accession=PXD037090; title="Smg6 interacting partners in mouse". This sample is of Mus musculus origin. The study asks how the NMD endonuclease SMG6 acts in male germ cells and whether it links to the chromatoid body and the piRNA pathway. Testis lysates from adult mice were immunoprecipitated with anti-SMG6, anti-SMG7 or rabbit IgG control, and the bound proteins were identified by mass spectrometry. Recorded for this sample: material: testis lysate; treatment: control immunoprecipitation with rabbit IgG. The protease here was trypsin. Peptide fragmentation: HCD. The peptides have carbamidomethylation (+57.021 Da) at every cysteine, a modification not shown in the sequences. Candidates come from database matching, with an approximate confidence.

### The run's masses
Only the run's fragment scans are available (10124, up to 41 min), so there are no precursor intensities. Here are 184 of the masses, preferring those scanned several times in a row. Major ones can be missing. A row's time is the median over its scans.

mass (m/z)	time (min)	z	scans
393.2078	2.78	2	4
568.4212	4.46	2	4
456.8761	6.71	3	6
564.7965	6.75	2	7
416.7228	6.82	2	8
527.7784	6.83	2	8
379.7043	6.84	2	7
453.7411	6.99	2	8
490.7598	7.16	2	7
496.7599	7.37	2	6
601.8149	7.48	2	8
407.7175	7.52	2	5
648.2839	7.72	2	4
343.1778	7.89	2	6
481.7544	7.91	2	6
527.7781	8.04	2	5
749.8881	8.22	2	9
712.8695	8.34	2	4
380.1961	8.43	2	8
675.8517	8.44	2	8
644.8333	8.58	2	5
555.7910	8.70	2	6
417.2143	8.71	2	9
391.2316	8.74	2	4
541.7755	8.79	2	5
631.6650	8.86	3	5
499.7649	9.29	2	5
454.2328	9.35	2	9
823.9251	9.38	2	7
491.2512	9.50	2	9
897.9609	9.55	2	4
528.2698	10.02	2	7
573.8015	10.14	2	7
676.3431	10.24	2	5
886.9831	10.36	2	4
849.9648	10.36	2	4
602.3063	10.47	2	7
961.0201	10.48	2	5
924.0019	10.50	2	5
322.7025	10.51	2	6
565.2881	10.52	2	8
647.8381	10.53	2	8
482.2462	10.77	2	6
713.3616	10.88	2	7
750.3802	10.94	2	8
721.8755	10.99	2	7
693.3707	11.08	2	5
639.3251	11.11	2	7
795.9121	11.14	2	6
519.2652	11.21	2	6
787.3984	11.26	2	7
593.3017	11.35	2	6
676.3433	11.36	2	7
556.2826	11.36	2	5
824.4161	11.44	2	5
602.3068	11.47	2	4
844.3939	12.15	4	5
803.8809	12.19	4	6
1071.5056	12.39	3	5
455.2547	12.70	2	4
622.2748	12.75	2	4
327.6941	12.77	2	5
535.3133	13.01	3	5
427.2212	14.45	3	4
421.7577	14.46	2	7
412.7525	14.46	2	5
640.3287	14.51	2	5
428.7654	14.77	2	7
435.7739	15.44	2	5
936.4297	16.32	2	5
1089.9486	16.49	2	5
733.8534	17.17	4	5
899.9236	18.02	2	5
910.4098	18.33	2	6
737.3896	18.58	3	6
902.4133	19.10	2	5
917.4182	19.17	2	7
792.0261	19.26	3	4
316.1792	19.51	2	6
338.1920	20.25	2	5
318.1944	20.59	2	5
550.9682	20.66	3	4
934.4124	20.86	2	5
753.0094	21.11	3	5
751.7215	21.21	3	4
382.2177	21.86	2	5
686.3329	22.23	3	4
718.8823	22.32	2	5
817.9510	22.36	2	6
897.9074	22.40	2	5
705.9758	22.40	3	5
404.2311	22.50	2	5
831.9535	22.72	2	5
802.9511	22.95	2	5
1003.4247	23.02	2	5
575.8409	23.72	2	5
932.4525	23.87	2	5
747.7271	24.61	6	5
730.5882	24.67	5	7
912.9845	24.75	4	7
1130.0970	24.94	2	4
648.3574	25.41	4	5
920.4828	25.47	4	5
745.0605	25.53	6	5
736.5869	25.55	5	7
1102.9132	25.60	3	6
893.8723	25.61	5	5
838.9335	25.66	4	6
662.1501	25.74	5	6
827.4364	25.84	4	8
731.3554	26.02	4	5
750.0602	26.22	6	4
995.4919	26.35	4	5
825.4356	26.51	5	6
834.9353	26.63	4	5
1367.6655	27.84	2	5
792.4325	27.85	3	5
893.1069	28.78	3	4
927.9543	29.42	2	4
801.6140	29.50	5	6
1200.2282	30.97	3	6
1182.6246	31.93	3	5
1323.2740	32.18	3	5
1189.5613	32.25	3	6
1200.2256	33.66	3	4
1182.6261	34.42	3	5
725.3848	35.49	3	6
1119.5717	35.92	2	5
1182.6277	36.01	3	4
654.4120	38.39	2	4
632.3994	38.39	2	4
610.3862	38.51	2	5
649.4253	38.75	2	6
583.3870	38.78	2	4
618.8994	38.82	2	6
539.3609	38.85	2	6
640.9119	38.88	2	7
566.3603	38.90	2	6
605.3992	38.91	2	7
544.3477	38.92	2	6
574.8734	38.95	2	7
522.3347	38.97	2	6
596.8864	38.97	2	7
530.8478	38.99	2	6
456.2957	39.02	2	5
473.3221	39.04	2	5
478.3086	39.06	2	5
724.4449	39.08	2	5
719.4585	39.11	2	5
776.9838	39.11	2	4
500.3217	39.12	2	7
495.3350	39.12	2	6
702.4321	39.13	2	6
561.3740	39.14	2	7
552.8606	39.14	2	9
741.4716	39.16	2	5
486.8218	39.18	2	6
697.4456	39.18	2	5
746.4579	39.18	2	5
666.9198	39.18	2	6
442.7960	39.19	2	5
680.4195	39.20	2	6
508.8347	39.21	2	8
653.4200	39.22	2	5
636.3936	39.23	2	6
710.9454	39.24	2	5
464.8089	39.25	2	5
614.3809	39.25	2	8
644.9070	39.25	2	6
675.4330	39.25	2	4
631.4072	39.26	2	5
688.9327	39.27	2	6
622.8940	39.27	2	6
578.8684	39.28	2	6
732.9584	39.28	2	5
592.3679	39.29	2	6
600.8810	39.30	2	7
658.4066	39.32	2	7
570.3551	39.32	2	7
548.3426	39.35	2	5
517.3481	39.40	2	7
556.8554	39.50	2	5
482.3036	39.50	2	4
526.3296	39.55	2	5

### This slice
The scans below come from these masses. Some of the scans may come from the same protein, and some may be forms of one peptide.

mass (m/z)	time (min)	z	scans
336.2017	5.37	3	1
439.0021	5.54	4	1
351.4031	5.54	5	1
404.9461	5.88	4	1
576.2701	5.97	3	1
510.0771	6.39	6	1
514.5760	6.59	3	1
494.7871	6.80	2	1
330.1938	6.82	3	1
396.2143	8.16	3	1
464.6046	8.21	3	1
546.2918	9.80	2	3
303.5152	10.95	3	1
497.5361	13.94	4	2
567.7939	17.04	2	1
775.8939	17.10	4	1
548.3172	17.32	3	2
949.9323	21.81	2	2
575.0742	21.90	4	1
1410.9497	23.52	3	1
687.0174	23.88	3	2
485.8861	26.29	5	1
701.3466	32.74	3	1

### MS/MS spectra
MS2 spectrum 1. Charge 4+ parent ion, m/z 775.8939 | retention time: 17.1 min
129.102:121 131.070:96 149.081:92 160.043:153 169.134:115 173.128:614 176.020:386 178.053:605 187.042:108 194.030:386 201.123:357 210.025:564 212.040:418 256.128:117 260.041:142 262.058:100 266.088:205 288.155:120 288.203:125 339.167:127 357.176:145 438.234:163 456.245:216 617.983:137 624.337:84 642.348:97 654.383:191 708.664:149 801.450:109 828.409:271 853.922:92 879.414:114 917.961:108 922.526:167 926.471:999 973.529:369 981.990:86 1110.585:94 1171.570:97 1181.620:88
Call: SLSSVVSVTSSSQPVTCNVAHPATNTKVDK (good, 90%)
Fragment assignments: 129.102 [y1-H2O+], 173.128 [a2+], 201.123 [b2+], 288.155 [b3+], 357.176 [b4-H2O+], 456.245 [b5-H2O+], 617.983 [y17+++], 642.348 [b7-H2O+], 828.409 [y15++], 917.961 [y17-NH3++], 926.471 [y17++], 973.529 [y9+], 981.990 [y18-NH3++], 1110.585 [y10+], 1171.570 [y22++], 1181.620 [y11+]

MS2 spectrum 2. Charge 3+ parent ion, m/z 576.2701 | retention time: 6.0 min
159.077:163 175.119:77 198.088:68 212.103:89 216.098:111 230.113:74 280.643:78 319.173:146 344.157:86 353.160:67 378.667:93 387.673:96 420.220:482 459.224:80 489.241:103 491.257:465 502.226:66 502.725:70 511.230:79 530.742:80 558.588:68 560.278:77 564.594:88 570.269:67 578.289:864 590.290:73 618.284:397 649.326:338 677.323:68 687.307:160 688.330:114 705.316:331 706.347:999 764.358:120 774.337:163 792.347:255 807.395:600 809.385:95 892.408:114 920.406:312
Call: SRTGSESSQTGASATSGR (firm, 99%)
Fragment assignments: 159.077 [int. TG], 175.119 [y1+], 198.088 [int. SQ-H2O], 212.103 [int. QT-H2O], 216.098 [int. SQ], 230.113 [int. QT], 280.643 [y6-H2O++], 319.173 [y3+], 344.157 [b7-H2O++], 353.160 [b7++], 387.673 [b8-H2O++], 420.220 [y4+], 459.224 [y10-H2O++], 489.241 [b5+], 491.257 [y5+], 502.226 [b10-H2O++], 502.725 [b10-H2O++ 13C], 511.230 [b10++], 560.278 [y6-H2O+], 570.269 [parent-H2O+++], 578.289 [y6+], 590.290 [a6+], 618.284 [b6+], 649.326 [y7+], 677.323 [a7+], 687.307 [b7-H2O+], 688.330 [y8-H2O+], 705.316 [b7+], 706.347 [y8+], 764.358 [a8+], 774.337 [b8-H2O+], 792.347 [b8+], 807.395 [y9+], 892.408 [a9+], 920.406 [b9+]

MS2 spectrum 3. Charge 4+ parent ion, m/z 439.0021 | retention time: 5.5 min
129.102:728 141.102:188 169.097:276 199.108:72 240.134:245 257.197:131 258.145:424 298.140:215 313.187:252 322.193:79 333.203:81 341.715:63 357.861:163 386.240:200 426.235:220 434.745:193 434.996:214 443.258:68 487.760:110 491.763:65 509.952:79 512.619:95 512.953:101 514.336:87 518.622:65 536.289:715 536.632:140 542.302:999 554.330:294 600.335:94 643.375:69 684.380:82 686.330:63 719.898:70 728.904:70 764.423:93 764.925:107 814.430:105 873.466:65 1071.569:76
Call: KPAEKKPTTEEKKPAA (firm, 99%)
Fragment assignments: 141.102 [int. PA-CO], 169.097 [int. PA], 199.108 [int. PT], 240.134 [y3-H2O+], 257.197 [int. KK], 258.145 [y3+], 298.140 [int. PAE], 313.187 [y6-H2O++], 322.193 [y6++], 333.203 [b6-NH3++], 341.715 [b6++], 357.861 [y10+++], 386.240 [y4+], 426.235 [b4+], 434.745 [parent-NH3++++], 434.996 [parent-NH3++++ 13C], 443.258 [y12+++], 487.760 [y9++], 509.952 [y14+++], 514.336 [y5+], 536.289 [y10++], 542.302 [y15+++], 554.330 [b5+], 600.335 [y11++], 643.375 [y6+], 684.380 [b12++], 719.898 [y13-H2O++], 728.904 [y13++], 764.423 [y14++], 764.925 [y14++ 13C], 873.466 [y8+], 1071.569 [y10+]

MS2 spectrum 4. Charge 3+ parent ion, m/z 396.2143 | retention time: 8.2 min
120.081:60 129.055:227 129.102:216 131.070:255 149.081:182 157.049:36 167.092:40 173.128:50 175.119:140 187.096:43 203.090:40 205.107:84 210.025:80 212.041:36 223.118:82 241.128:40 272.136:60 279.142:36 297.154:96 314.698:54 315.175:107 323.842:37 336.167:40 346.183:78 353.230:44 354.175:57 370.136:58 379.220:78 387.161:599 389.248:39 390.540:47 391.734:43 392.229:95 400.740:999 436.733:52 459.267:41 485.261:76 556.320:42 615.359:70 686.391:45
Call: RDDPASRLTR (good, 90%)
Fragment assignments: 175.119 [y1+], 272.136 [b2+], 315.175 [int. ASR], 370.136 [b3-NH3+], 387.161 [b3+], 389.248 [y3+], 390.540 [parent-NH3+++], 391.734 [y7-H2O++], 392.229 [y7-NH3++], 400.740 [y7++], 615.359 [y5-NH3+], 686.391 [y6-NH3+]

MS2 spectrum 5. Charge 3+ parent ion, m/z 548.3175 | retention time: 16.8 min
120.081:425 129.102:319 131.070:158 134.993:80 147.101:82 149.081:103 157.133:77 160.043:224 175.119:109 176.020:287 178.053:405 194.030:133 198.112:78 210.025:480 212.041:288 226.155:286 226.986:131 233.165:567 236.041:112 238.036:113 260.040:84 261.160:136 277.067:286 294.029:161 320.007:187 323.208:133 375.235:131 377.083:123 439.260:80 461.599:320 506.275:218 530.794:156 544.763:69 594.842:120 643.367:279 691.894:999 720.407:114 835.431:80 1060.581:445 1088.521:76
Call: IFPPKPKDTLMISR (good, 85%); else LFPPKPKDTLMISR (speculative, 15%)
I/L variants: identical fragment masses.
Fragment assignments for the leading candidate: 120.081 [immonium F], 175.119 [y1+], 226.155 [int. PK], 233.165 [a2+], 261.160 [b2+], 323.208 [int. PPK], 375.235 [y3+], 461.599 [y12+++], 506.275 [y4+], 530.794 [y9++], 594.842 [y10++], 643.367 [y11++], 691.894 [y12++], 720.407 [y6+], 835.431 [y7+], 1060.581 [y9+]

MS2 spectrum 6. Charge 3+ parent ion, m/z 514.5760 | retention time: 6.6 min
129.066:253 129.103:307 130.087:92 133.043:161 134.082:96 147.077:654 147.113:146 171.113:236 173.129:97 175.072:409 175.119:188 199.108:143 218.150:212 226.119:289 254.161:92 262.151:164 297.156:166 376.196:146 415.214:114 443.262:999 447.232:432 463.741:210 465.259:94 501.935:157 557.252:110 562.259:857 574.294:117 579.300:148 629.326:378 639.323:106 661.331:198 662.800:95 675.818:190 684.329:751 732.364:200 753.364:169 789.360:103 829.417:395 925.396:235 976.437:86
Call: SSPRGPGNCGEPQAK (firm, 99%)
Fragment assignments: 129.103 [y1-H2O+], 130.087 [y1-NH3+], 133.043 [immonium C(cam)], 147.077 [a2+], 147.113 [y1+], 175.072 [b2+], 218.150 [y2+], 226.119 [int. PQ], 254.161 [int. PR], 297.156 [int. PQA], 443.262 [y4+], 465.259 [int. PRGPG], 579.300 [int. PRGPGN], 629.326 [y6+], 639.323 [b7+], 675.818 [y13-NH3++], 684.329 [y13++], 753.364 [b8+], 789.360 [y7+]

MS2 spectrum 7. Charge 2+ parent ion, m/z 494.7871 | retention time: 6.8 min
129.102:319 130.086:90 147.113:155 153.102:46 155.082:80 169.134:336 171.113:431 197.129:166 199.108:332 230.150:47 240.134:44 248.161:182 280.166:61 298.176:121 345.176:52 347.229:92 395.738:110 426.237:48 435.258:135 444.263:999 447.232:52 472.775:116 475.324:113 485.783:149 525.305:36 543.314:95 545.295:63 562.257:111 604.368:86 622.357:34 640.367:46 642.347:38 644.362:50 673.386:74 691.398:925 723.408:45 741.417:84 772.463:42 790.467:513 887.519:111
Call: TPVSEKVTK (firm, 99%)
Fragment assignments: 129.102 [y1-H2O+], 130.086 [y1-NH3+], 147.113 [y1+], 169.134 [int. PV-CO], 171.113 [a2+], 197.129 [int. PV], 199.108 [b2+], 230.150 [y2-H2O+], 248.161 [y2+], 280.166 [b3-H2O+], 298.176 [b3+], 345.176 [int. SEK], 347.229 [y3+], 395.738 [y7++], 435.258 [y8-H2O++], 444.263 [y8++], 475.324 [y4+], 485.783 [parent-H2O++], 604.368 [y5+], 640.367 [int. PVSEKV], 642.347 [b6+], 673.386 [y6-H2O+], 691.398 [y6+], 723.408 [b7-H2O+], 741.417 [b7+], 772.463 [y7-H2O+], 790.467 [y7+], 887.519 [y8+]

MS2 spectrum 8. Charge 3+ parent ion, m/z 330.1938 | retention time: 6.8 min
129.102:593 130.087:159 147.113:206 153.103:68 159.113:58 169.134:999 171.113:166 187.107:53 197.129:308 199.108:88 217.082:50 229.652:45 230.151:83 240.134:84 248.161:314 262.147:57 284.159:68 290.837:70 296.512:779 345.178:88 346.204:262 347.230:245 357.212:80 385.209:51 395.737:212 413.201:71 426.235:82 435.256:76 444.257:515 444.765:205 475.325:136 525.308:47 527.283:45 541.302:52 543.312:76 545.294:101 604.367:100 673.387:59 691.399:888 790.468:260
The same neutral mass as scan 7, in a different charge state and at about the same time. Recurring here: scan 7's y1+, y2+, y3+, y4+, y5+, y6+, y7+ and y7++.
Call: TPVSEKVTK (firm, 99%)
Fragment assignments: 129.102 [y1-H2O+], 130.087 [y1-NH3+], 147.113 [y1+], 159.113 [int. VS-CO], 169.134 [int. PV-CO], 171.113 [a2+], 187.107 [int. VS], 197.129 [int. PV], 199.108 [b2+], 217.082 [int. SE], 229.652 [y4-NH3++], 230.151 [y2-H2O+], 248.161 [y2+], 284.159 [int. PVS], 296.512 [y8+++], 345.178 [int. SEK], 346.204 [y6++], 347.230 [y3+], 357.212 [a4+], 385.209 [b4+], 395.737 [y7++], 413.201 [int. PVSE], 435.256 [y8-H2O++], 475.325 [y4+], 541.302 [int. PVSEK], 604.367 [y5+], 673.387 [y6-H2O+], 691.399 [y6+], 790.468 [y7+]

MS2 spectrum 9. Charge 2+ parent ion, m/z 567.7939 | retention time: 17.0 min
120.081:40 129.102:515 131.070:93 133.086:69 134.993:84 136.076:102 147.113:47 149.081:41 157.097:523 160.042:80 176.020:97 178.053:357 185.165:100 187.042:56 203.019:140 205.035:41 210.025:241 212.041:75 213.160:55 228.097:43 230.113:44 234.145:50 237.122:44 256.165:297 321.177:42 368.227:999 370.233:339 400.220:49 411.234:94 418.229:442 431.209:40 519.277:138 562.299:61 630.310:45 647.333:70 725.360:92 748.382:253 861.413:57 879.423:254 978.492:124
Call: (carb)-IVMTQTPSSK (good, 90%)
Fragment assignments: 129.102 [a1+], 147.113 [y1+], 157.097 [b1+], 230.113 [int. TQ], 234.145 [y2+], 256.165 [b2+], 321.177 [y3+], 400.220 [y4-H2O+], 418.229 [y4+], 431.209 [y8-H2O++], 519.277 [y5+], 630.310 [y6-NH3+], 647.333 [y6+], 748.382 [y7+], 861.413 [y8-H2O+], 879.423 [y8+], 978.492 [y9+]

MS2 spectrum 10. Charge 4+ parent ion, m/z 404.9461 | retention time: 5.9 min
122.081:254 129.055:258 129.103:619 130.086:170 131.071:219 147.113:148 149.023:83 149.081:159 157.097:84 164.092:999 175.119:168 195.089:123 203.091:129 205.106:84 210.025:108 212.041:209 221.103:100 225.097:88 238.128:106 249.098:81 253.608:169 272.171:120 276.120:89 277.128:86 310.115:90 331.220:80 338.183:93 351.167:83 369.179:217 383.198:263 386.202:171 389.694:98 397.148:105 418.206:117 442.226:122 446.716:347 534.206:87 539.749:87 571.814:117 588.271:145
Call: SPKEPGEGGGTSSDRR (firm, 99%)
Fragment assignments: 157.097 [b3++], 175.119 [y1+], 331.220 [y2+], 389.694 [y7++], 418.206 [y8++], 442.226 [b4+], 446.716 [y9++], 539.749 [y11++], 588.271 [y12++]

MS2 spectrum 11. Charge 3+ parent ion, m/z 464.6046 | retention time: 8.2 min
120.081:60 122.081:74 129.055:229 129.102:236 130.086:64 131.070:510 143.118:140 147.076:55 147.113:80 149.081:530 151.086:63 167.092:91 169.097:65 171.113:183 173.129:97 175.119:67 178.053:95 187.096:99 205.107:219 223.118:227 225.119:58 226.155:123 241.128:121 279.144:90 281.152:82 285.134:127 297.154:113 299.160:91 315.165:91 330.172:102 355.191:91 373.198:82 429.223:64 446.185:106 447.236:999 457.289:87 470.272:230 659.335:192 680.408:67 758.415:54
Call: SSSPKPKPLPTPR (good, 90%)
Fragment assignments: 147.076 [a2+], 175.119 [y1+], 470.272 [y4+], 680.408 [y6+]

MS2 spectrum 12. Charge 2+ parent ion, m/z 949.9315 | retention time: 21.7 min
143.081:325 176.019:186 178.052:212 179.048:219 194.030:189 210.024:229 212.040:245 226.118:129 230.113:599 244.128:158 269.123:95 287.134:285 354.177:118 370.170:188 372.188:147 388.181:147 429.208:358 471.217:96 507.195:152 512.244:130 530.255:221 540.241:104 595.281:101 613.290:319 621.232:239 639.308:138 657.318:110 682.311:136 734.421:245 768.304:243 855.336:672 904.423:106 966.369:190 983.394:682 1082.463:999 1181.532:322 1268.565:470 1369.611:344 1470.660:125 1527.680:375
Call: (carb)-VTQGTTSVVQSFNRGDC (good, 90%)
Fragment assignments: 143.081 [b1+], 179.048 [y1+], 226.118 [b2-H2O+], 230.113 [int. TQ], 244.128 [b2+], 269.123 [int. TQG-H2O], 287.134 [int. TQG], 354.177 [b3-H2O+], 372.188 [b3+], 388.181 [int. TQGT], 429.208 [b4+], 507.195 [y4+], 512.244 [b5-H2O+], 530.255 [b5+], 613.290 [b6-H2O+], 621.232 [y5+], 768.304 [y6+], 855.336 [y7+], 966.369 [y8-NH3+], 983.394 [y8+], 1082.463 [y9+], 1181.532 [y10+], 1268.565 [y11+], 1369.611 [y12+], 1470.660 [y13+], 1527.680 [y14+]

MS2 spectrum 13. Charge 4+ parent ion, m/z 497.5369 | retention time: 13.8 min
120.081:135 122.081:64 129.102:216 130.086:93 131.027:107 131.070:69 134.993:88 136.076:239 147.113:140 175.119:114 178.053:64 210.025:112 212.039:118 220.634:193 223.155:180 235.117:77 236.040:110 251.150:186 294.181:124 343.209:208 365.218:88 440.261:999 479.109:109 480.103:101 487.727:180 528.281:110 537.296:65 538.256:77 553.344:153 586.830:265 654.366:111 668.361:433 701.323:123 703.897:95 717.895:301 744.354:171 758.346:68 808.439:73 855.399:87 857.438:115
Call: SREVAKHPPAVYVLPPAR (good, 90%)
Fragment assignments: 136.076 [immonium Y], 175.119 [y1+], 220.634 [y4++], 235.117 [int. HP], 343.209 [y3+], 365.218 [int. PPAV], 440.261 [y4+], 528.281 [int. PPAVY], 537.296 [b10++], 553.344 [y5+], 586.830 [b11++], 668.361 [b12++], 717.895 [b13++], 808.439 [b7+]

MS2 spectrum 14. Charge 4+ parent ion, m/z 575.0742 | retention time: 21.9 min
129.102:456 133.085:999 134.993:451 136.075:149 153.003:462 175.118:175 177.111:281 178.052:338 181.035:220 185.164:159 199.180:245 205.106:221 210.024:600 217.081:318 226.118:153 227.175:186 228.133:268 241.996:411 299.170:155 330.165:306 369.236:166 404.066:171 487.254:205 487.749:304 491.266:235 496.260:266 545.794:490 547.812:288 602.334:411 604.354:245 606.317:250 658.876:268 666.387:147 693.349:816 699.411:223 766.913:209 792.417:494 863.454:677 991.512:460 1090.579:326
Call: KKPAGPSVSELIVQAVSSSKER (firm, 99%)
Fragment assignments: 129.102 [b2++], 175.118 [y1+], 199.180 [int. LI-CO], 217.081 [int. SE], 226.118 [int. PAG], 227.175 [int. LI], 228.133 [int. VQ], 299.170 [int. VQA], 330.165 [int. SEL], 487.254 [y9-H2O++], 487.749 [y9-NH3++], 491.266 [b10++], 496.260 [y9++], 545.794 [y10++], 547.812 [b11++], 602.334 [y11++], 604.354 [b12++], 606.317 [y5+], 658.876 [y12++], 666.387 [b7+], 693.349 [y6+], 766.913 [y14++], 792.417 [y7+], 863.454 [y8+], 991.512 [y9+], 1090.579 [y10+]

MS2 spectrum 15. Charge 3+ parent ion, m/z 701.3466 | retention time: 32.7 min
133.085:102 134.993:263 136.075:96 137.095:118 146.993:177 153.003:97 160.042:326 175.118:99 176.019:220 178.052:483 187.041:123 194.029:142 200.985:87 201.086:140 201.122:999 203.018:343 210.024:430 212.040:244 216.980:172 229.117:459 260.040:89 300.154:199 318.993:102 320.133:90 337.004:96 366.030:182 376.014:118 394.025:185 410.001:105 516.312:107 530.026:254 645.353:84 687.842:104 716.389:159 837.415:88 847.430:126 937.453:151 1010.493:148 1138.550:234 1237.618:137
Call: DLAEVAEHVQYMAEVIER (firm, 99%)
Fragment assignments: 136.075 [immonium Y], 175.118 [y1+], 201.086 [int. AE], 201.122 [a2+], 229.117 [b2+], 300.154 [b3+], 516.312 [y4+], 645.353 [y5+], 687.842 [y11++], 716.389 [y6+], 837.415 [y14++], 847.430 [y7+], 937.453 [y16++], 1010.493 [y8+], 1138.550 [y9+], 1237.618 [y10+]

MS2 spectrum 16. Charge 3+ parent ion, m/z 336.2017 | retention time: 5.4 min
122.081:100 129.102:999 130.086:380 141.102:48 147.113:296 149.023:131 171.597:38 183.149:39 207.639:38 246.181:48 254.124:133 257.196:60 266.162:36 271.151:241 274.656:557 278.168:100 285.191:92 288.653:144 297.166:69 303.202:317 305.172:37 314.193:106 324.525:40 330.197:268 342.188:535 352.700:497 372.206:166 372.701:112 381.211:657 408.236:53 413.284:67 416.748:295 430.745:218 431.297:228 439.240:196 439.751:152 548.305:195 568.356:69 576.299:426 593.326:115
Call: NRAPHKGVK (firm, 99%)
Fragment assignments: 129.102 [y1-H2O+], 130.086 [y1-NH3+], 147.113 [y1+], 171.597 [b3++], 207.639 [y4-NH3++], 246.181 [y2+], 254.124 [b2-NH3+], 266.162 [int. HK], 271.151 [b2+], 285.191 [y3-H2O+], 288.653 [b5++], 303.202 [y3+], 314.193 [a3+], 330.197 [parent-H2O+++], 342.188 [b3+], 352.700 [b6++], 372.206 [b7-H2O++], 372.701 [b7-NH3++], 381.211 [b7++], 413.284 [y4-H2O+], 430.745 [b8++], 431.297 [y4+], 439.240 [b4+], 548.305 [a5+], 568.356 [y5+], 576.299 [b5+]

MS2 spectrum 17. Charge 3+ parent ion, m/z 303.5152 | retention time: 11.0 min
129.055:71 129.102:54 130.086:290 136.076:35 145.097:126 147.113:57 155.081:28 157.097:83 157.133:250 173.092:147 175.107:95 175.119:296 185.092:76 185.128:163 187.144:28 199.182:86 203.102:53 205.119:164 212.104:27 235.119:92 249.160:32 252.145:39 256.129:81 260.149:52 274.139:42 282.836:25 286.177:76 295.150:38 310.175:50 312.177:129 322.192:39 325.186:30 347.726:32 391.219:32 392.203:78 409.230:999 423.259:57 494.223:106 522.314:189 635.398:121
Call: TTALIPHR (firm, 99%)
Fragment assignments: 145.097 [int. TA-CO], 155.081 [int. TA-H2O], 157.133 [int. AL-CO], 173.092 [int. TA], 175.107 [a2+], 175.119 [y1+], 185.092 [b2-H2O+], 185.128 [int. AL], 203.102 [b2+], 205.119 [y3++], 235.119 [int. PH], 256.129 [b3-H2O+], 274.139 [b3+], 286.177 [int. TAL], 295.150 [y2-NH3+], 312.177 [y2+], 391.219 [y3-H2O+], 392.203 [y3-NH3+], 409.230 [y3+], 522.314 [y4+], 635.398 [y5+]

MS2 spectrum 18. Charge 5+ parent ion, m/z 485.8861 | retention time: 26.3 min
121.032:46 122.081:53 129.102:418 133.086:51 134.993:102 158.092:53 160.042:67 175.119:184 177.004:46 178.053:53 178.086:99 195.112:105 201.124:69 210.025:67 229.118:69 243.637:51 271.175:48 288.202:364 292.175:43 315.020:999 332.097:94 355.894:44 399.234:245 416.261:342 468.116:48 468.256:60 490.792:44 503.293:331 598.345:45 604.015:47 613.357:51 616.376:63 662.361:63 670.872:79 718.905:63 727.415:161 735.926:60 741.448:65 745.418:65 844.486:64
Call: KPLTNIAEILEKVDSLM(ox)ILLR (tentative, 60%)
Fragment assignments: 158.092 [y1-NH3+], 175.119 [y1+], 271.175 [y2-NH3+], 288.202 [y2+], 490.792 [b9++], 844.486 [y14++]

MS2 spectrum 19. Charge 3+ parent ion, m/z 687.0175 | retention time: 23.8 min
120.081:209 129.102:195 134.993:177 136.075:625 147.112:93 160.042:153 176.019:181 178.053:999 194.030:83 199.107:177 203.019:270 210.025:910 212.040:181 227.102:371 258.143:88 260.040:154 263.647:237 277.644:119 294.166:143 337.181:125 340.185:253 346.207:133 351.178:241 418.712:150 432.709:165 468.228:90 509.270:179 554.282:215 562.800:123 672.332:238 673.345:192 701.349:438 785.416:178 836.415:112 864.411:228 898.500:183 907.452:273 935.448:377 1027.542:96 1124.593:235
Call: no reliable match

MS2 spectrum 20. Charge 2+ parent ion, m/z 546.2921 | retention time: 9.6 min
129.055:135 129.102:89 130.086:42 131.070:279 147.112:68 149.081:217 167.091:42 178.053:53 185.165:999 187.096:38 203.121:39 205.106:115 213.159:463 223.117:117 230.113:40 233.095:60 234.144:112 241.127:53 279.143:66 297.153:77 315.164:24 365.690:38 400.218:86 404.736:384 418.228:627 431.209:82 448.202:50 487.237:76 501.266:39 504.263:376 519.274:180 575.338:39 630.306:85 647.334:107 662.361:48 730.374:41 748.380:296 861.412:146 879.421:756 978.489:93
Relative to scan 9, this peptide measures about 43.00 Da lighter. Shared peaks include scan 9's y1+, y2+, y4+, y5+, y6+, y7+, y8+ and y9+. Shifted by that mass: scan 9's b2+ to 213.159.
Call: IVMTQTPSSK (firm, 99%)
Fragment assignments: 129.102 [y1-H2O+], 130.086 [y1-NH3+], 147.112 [y1+], 185.165 [a2+], 213.159 [b2+], 230.113 [int. TQ], 233.095 [int. MT], 234.144 [y2+], 315.164 [y6-H2O++], 365.690 [y7-H2O++], 400.218 [y4-H2O+], 418.228 [y4+], 431.209 [y8-H2O++], 501.266 [y5-H2O+], 519.274 [y5+], 630.306 [y6-NH3+], 647.334 [y6+], 730.374 [y7-H2O+], 748.380 [y7+], 861.412 [y8-H2O+], 879.421 [y8+], 978.489 [y9+]

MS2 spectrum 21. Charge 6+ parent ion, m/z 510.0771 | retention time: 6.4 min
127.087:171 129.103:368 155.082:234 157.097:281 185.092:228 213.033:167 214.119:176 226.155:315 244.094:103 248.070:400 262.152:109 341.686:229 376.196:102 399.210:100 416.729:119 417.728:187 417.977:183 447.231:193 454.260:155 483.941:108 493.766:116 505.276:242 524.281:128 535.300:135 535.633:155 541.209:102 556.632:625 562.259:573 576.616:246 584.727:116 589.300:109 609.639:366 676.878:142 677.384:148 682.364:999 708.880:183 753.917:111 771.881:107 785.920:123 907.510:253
Call: SCSQAGHAGSSSSPSPGPPM(ox)KHPKPSVHSR (good, 90%)
Fragment assignments: 248.070 [b2+], 262.152 [y2+], 341.686 [y6++], 399.210 [y3+], 454.260 [y8++], 505.276 [y13+++], 524.281 [y14+++], 556.632 [y15+++], 676.878 [y12-CH4SO++], 677.384 [y12-CH4SO++ 13C], 682.364 [y6+], 708.880 [y12++], 753.917 [y14-CH4SO++], 785.920 [y14++], 907.510 [y8+]

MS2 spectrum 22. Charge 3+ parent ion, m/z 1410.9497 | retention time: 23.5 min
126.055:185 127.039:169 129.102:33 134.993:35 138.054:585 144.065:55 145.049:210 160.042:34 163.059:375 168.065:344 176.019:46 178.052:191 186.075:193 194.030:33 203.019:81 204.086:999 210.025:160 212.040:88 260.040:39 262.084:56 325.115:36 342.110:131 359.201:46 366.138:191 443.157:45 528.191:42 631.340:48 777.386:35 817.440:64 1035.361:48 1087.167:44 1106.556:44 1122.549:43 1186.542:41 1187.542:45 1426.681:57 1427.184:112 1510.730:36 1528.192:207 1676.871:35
Call: unidentified

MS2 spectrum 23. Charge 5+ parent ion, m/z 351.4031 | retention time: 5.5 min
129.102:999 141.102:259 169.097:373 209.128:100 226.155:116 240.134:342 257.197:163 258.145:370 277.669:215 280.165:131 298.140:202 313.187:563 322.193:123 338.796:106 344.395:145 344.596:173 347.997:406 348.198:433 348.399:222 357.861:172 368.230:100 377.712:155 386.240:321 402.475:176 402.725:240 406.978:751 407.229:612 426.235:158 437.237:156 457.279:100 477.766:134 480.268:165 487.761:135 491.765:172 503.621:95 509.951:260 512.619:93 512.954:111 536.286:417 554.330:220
The same neutral mass as scan 3, in a different charge state and at about the same time. The peaks in common include that scan's b5+, y3+, y4+, y6++, y9++, y10++, y10+++ and y14+++.
Call: KPAEKKPTTEEKKPAA (firm, 99%)
Fragment assignments: 209.128 [b2-NH3+], 226.155 [b2+], 240.134 [y3-H2O+], 258.145 [y3+], 277.669 [b5++], 280.165 [b3-NH3+], 298.140 [int. PAE], 313.187 [y6-H2O++], 322.193 [y6++], 347.997 [parent-NH3^5], 348.198 [parent-NH3^5 13C], 348.399 [parent-NH3^5 13C2], 357.861 [y10+++], 368.230 [y4-H2O+], 377.712 [y7-H2O++], 386.240 [y4+], 426.235 [b4+], 437.237 [y8++], 457.279 [int. AEKK], 487.761 [y9++], 509.951 [y14+++], 536.286 [y10++], 554.330 [b5+]

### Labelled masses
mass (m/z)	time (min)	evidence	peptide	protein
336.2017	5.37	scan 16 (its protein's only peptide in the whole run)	NRAPHKGVK	Tnp1 (rests on one peptide)
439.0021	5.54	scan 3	KPAEKKPTTEEKKPAA	Rpl4
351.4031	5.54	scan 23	KPAEKKPTTEEKKPAA	Rpl4
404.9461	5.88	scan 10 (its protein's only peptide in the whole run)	SPKEPGEGGGTSSDRR	Rab11fip1 (rests on one peptide)
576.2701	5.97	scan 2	SRTGSESSQTGASATSGR	Eif4b
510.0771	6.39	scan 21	SCSQAGHAGSSSSPSPGPPM(ox)KHPKPSVHSR	Tnp2
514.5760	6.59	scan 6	SSPRGPGNCGEPQAK	Rimbp3
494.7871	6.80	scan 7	TPVSEKVTK	ALB of Bos taurus, a contaminant
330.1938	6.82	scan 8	TPVSEKVTK	ALB of Bos taurus, a contaminant
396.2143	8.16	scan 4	RDDPASRLTR	Khdrbs1
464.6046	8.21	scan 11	SSSPKPKPLPTPR	Mycbp2
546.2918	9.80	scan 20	IVMTQTPSSK	-
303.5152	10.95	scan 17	TTALIPHR	Cep72
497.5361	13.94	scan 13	SREVAKHPPAVYVLPPAR	-
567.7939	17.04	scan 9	(carb)-IVMTQTPSSK	-
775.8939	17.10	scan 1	SLSSVVSVTSSSQPVTCNVAHPATNTKVDK	-
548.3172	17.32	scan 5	IFPPKPKDTLMISR	-
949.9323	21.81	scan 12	(carb)-VTQGTTSVVQSFNRGDC	-
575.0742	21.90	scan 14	KKPAGPSVSELIVQAVSSSKER	H1-1
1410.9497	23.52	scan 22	unknown	-
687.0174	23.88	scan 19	unknown	-
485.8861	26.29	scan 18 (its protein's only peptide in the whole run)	KPLTNIAEILEKVDSLM(ox)ILLR (uncertain)	Cfap46, if the peptide is right (rests on one peptide)
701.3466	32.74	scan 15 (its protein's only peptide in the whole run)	DLAEVAEHVQYMAEVIER	Gmnn (rests on one peptide)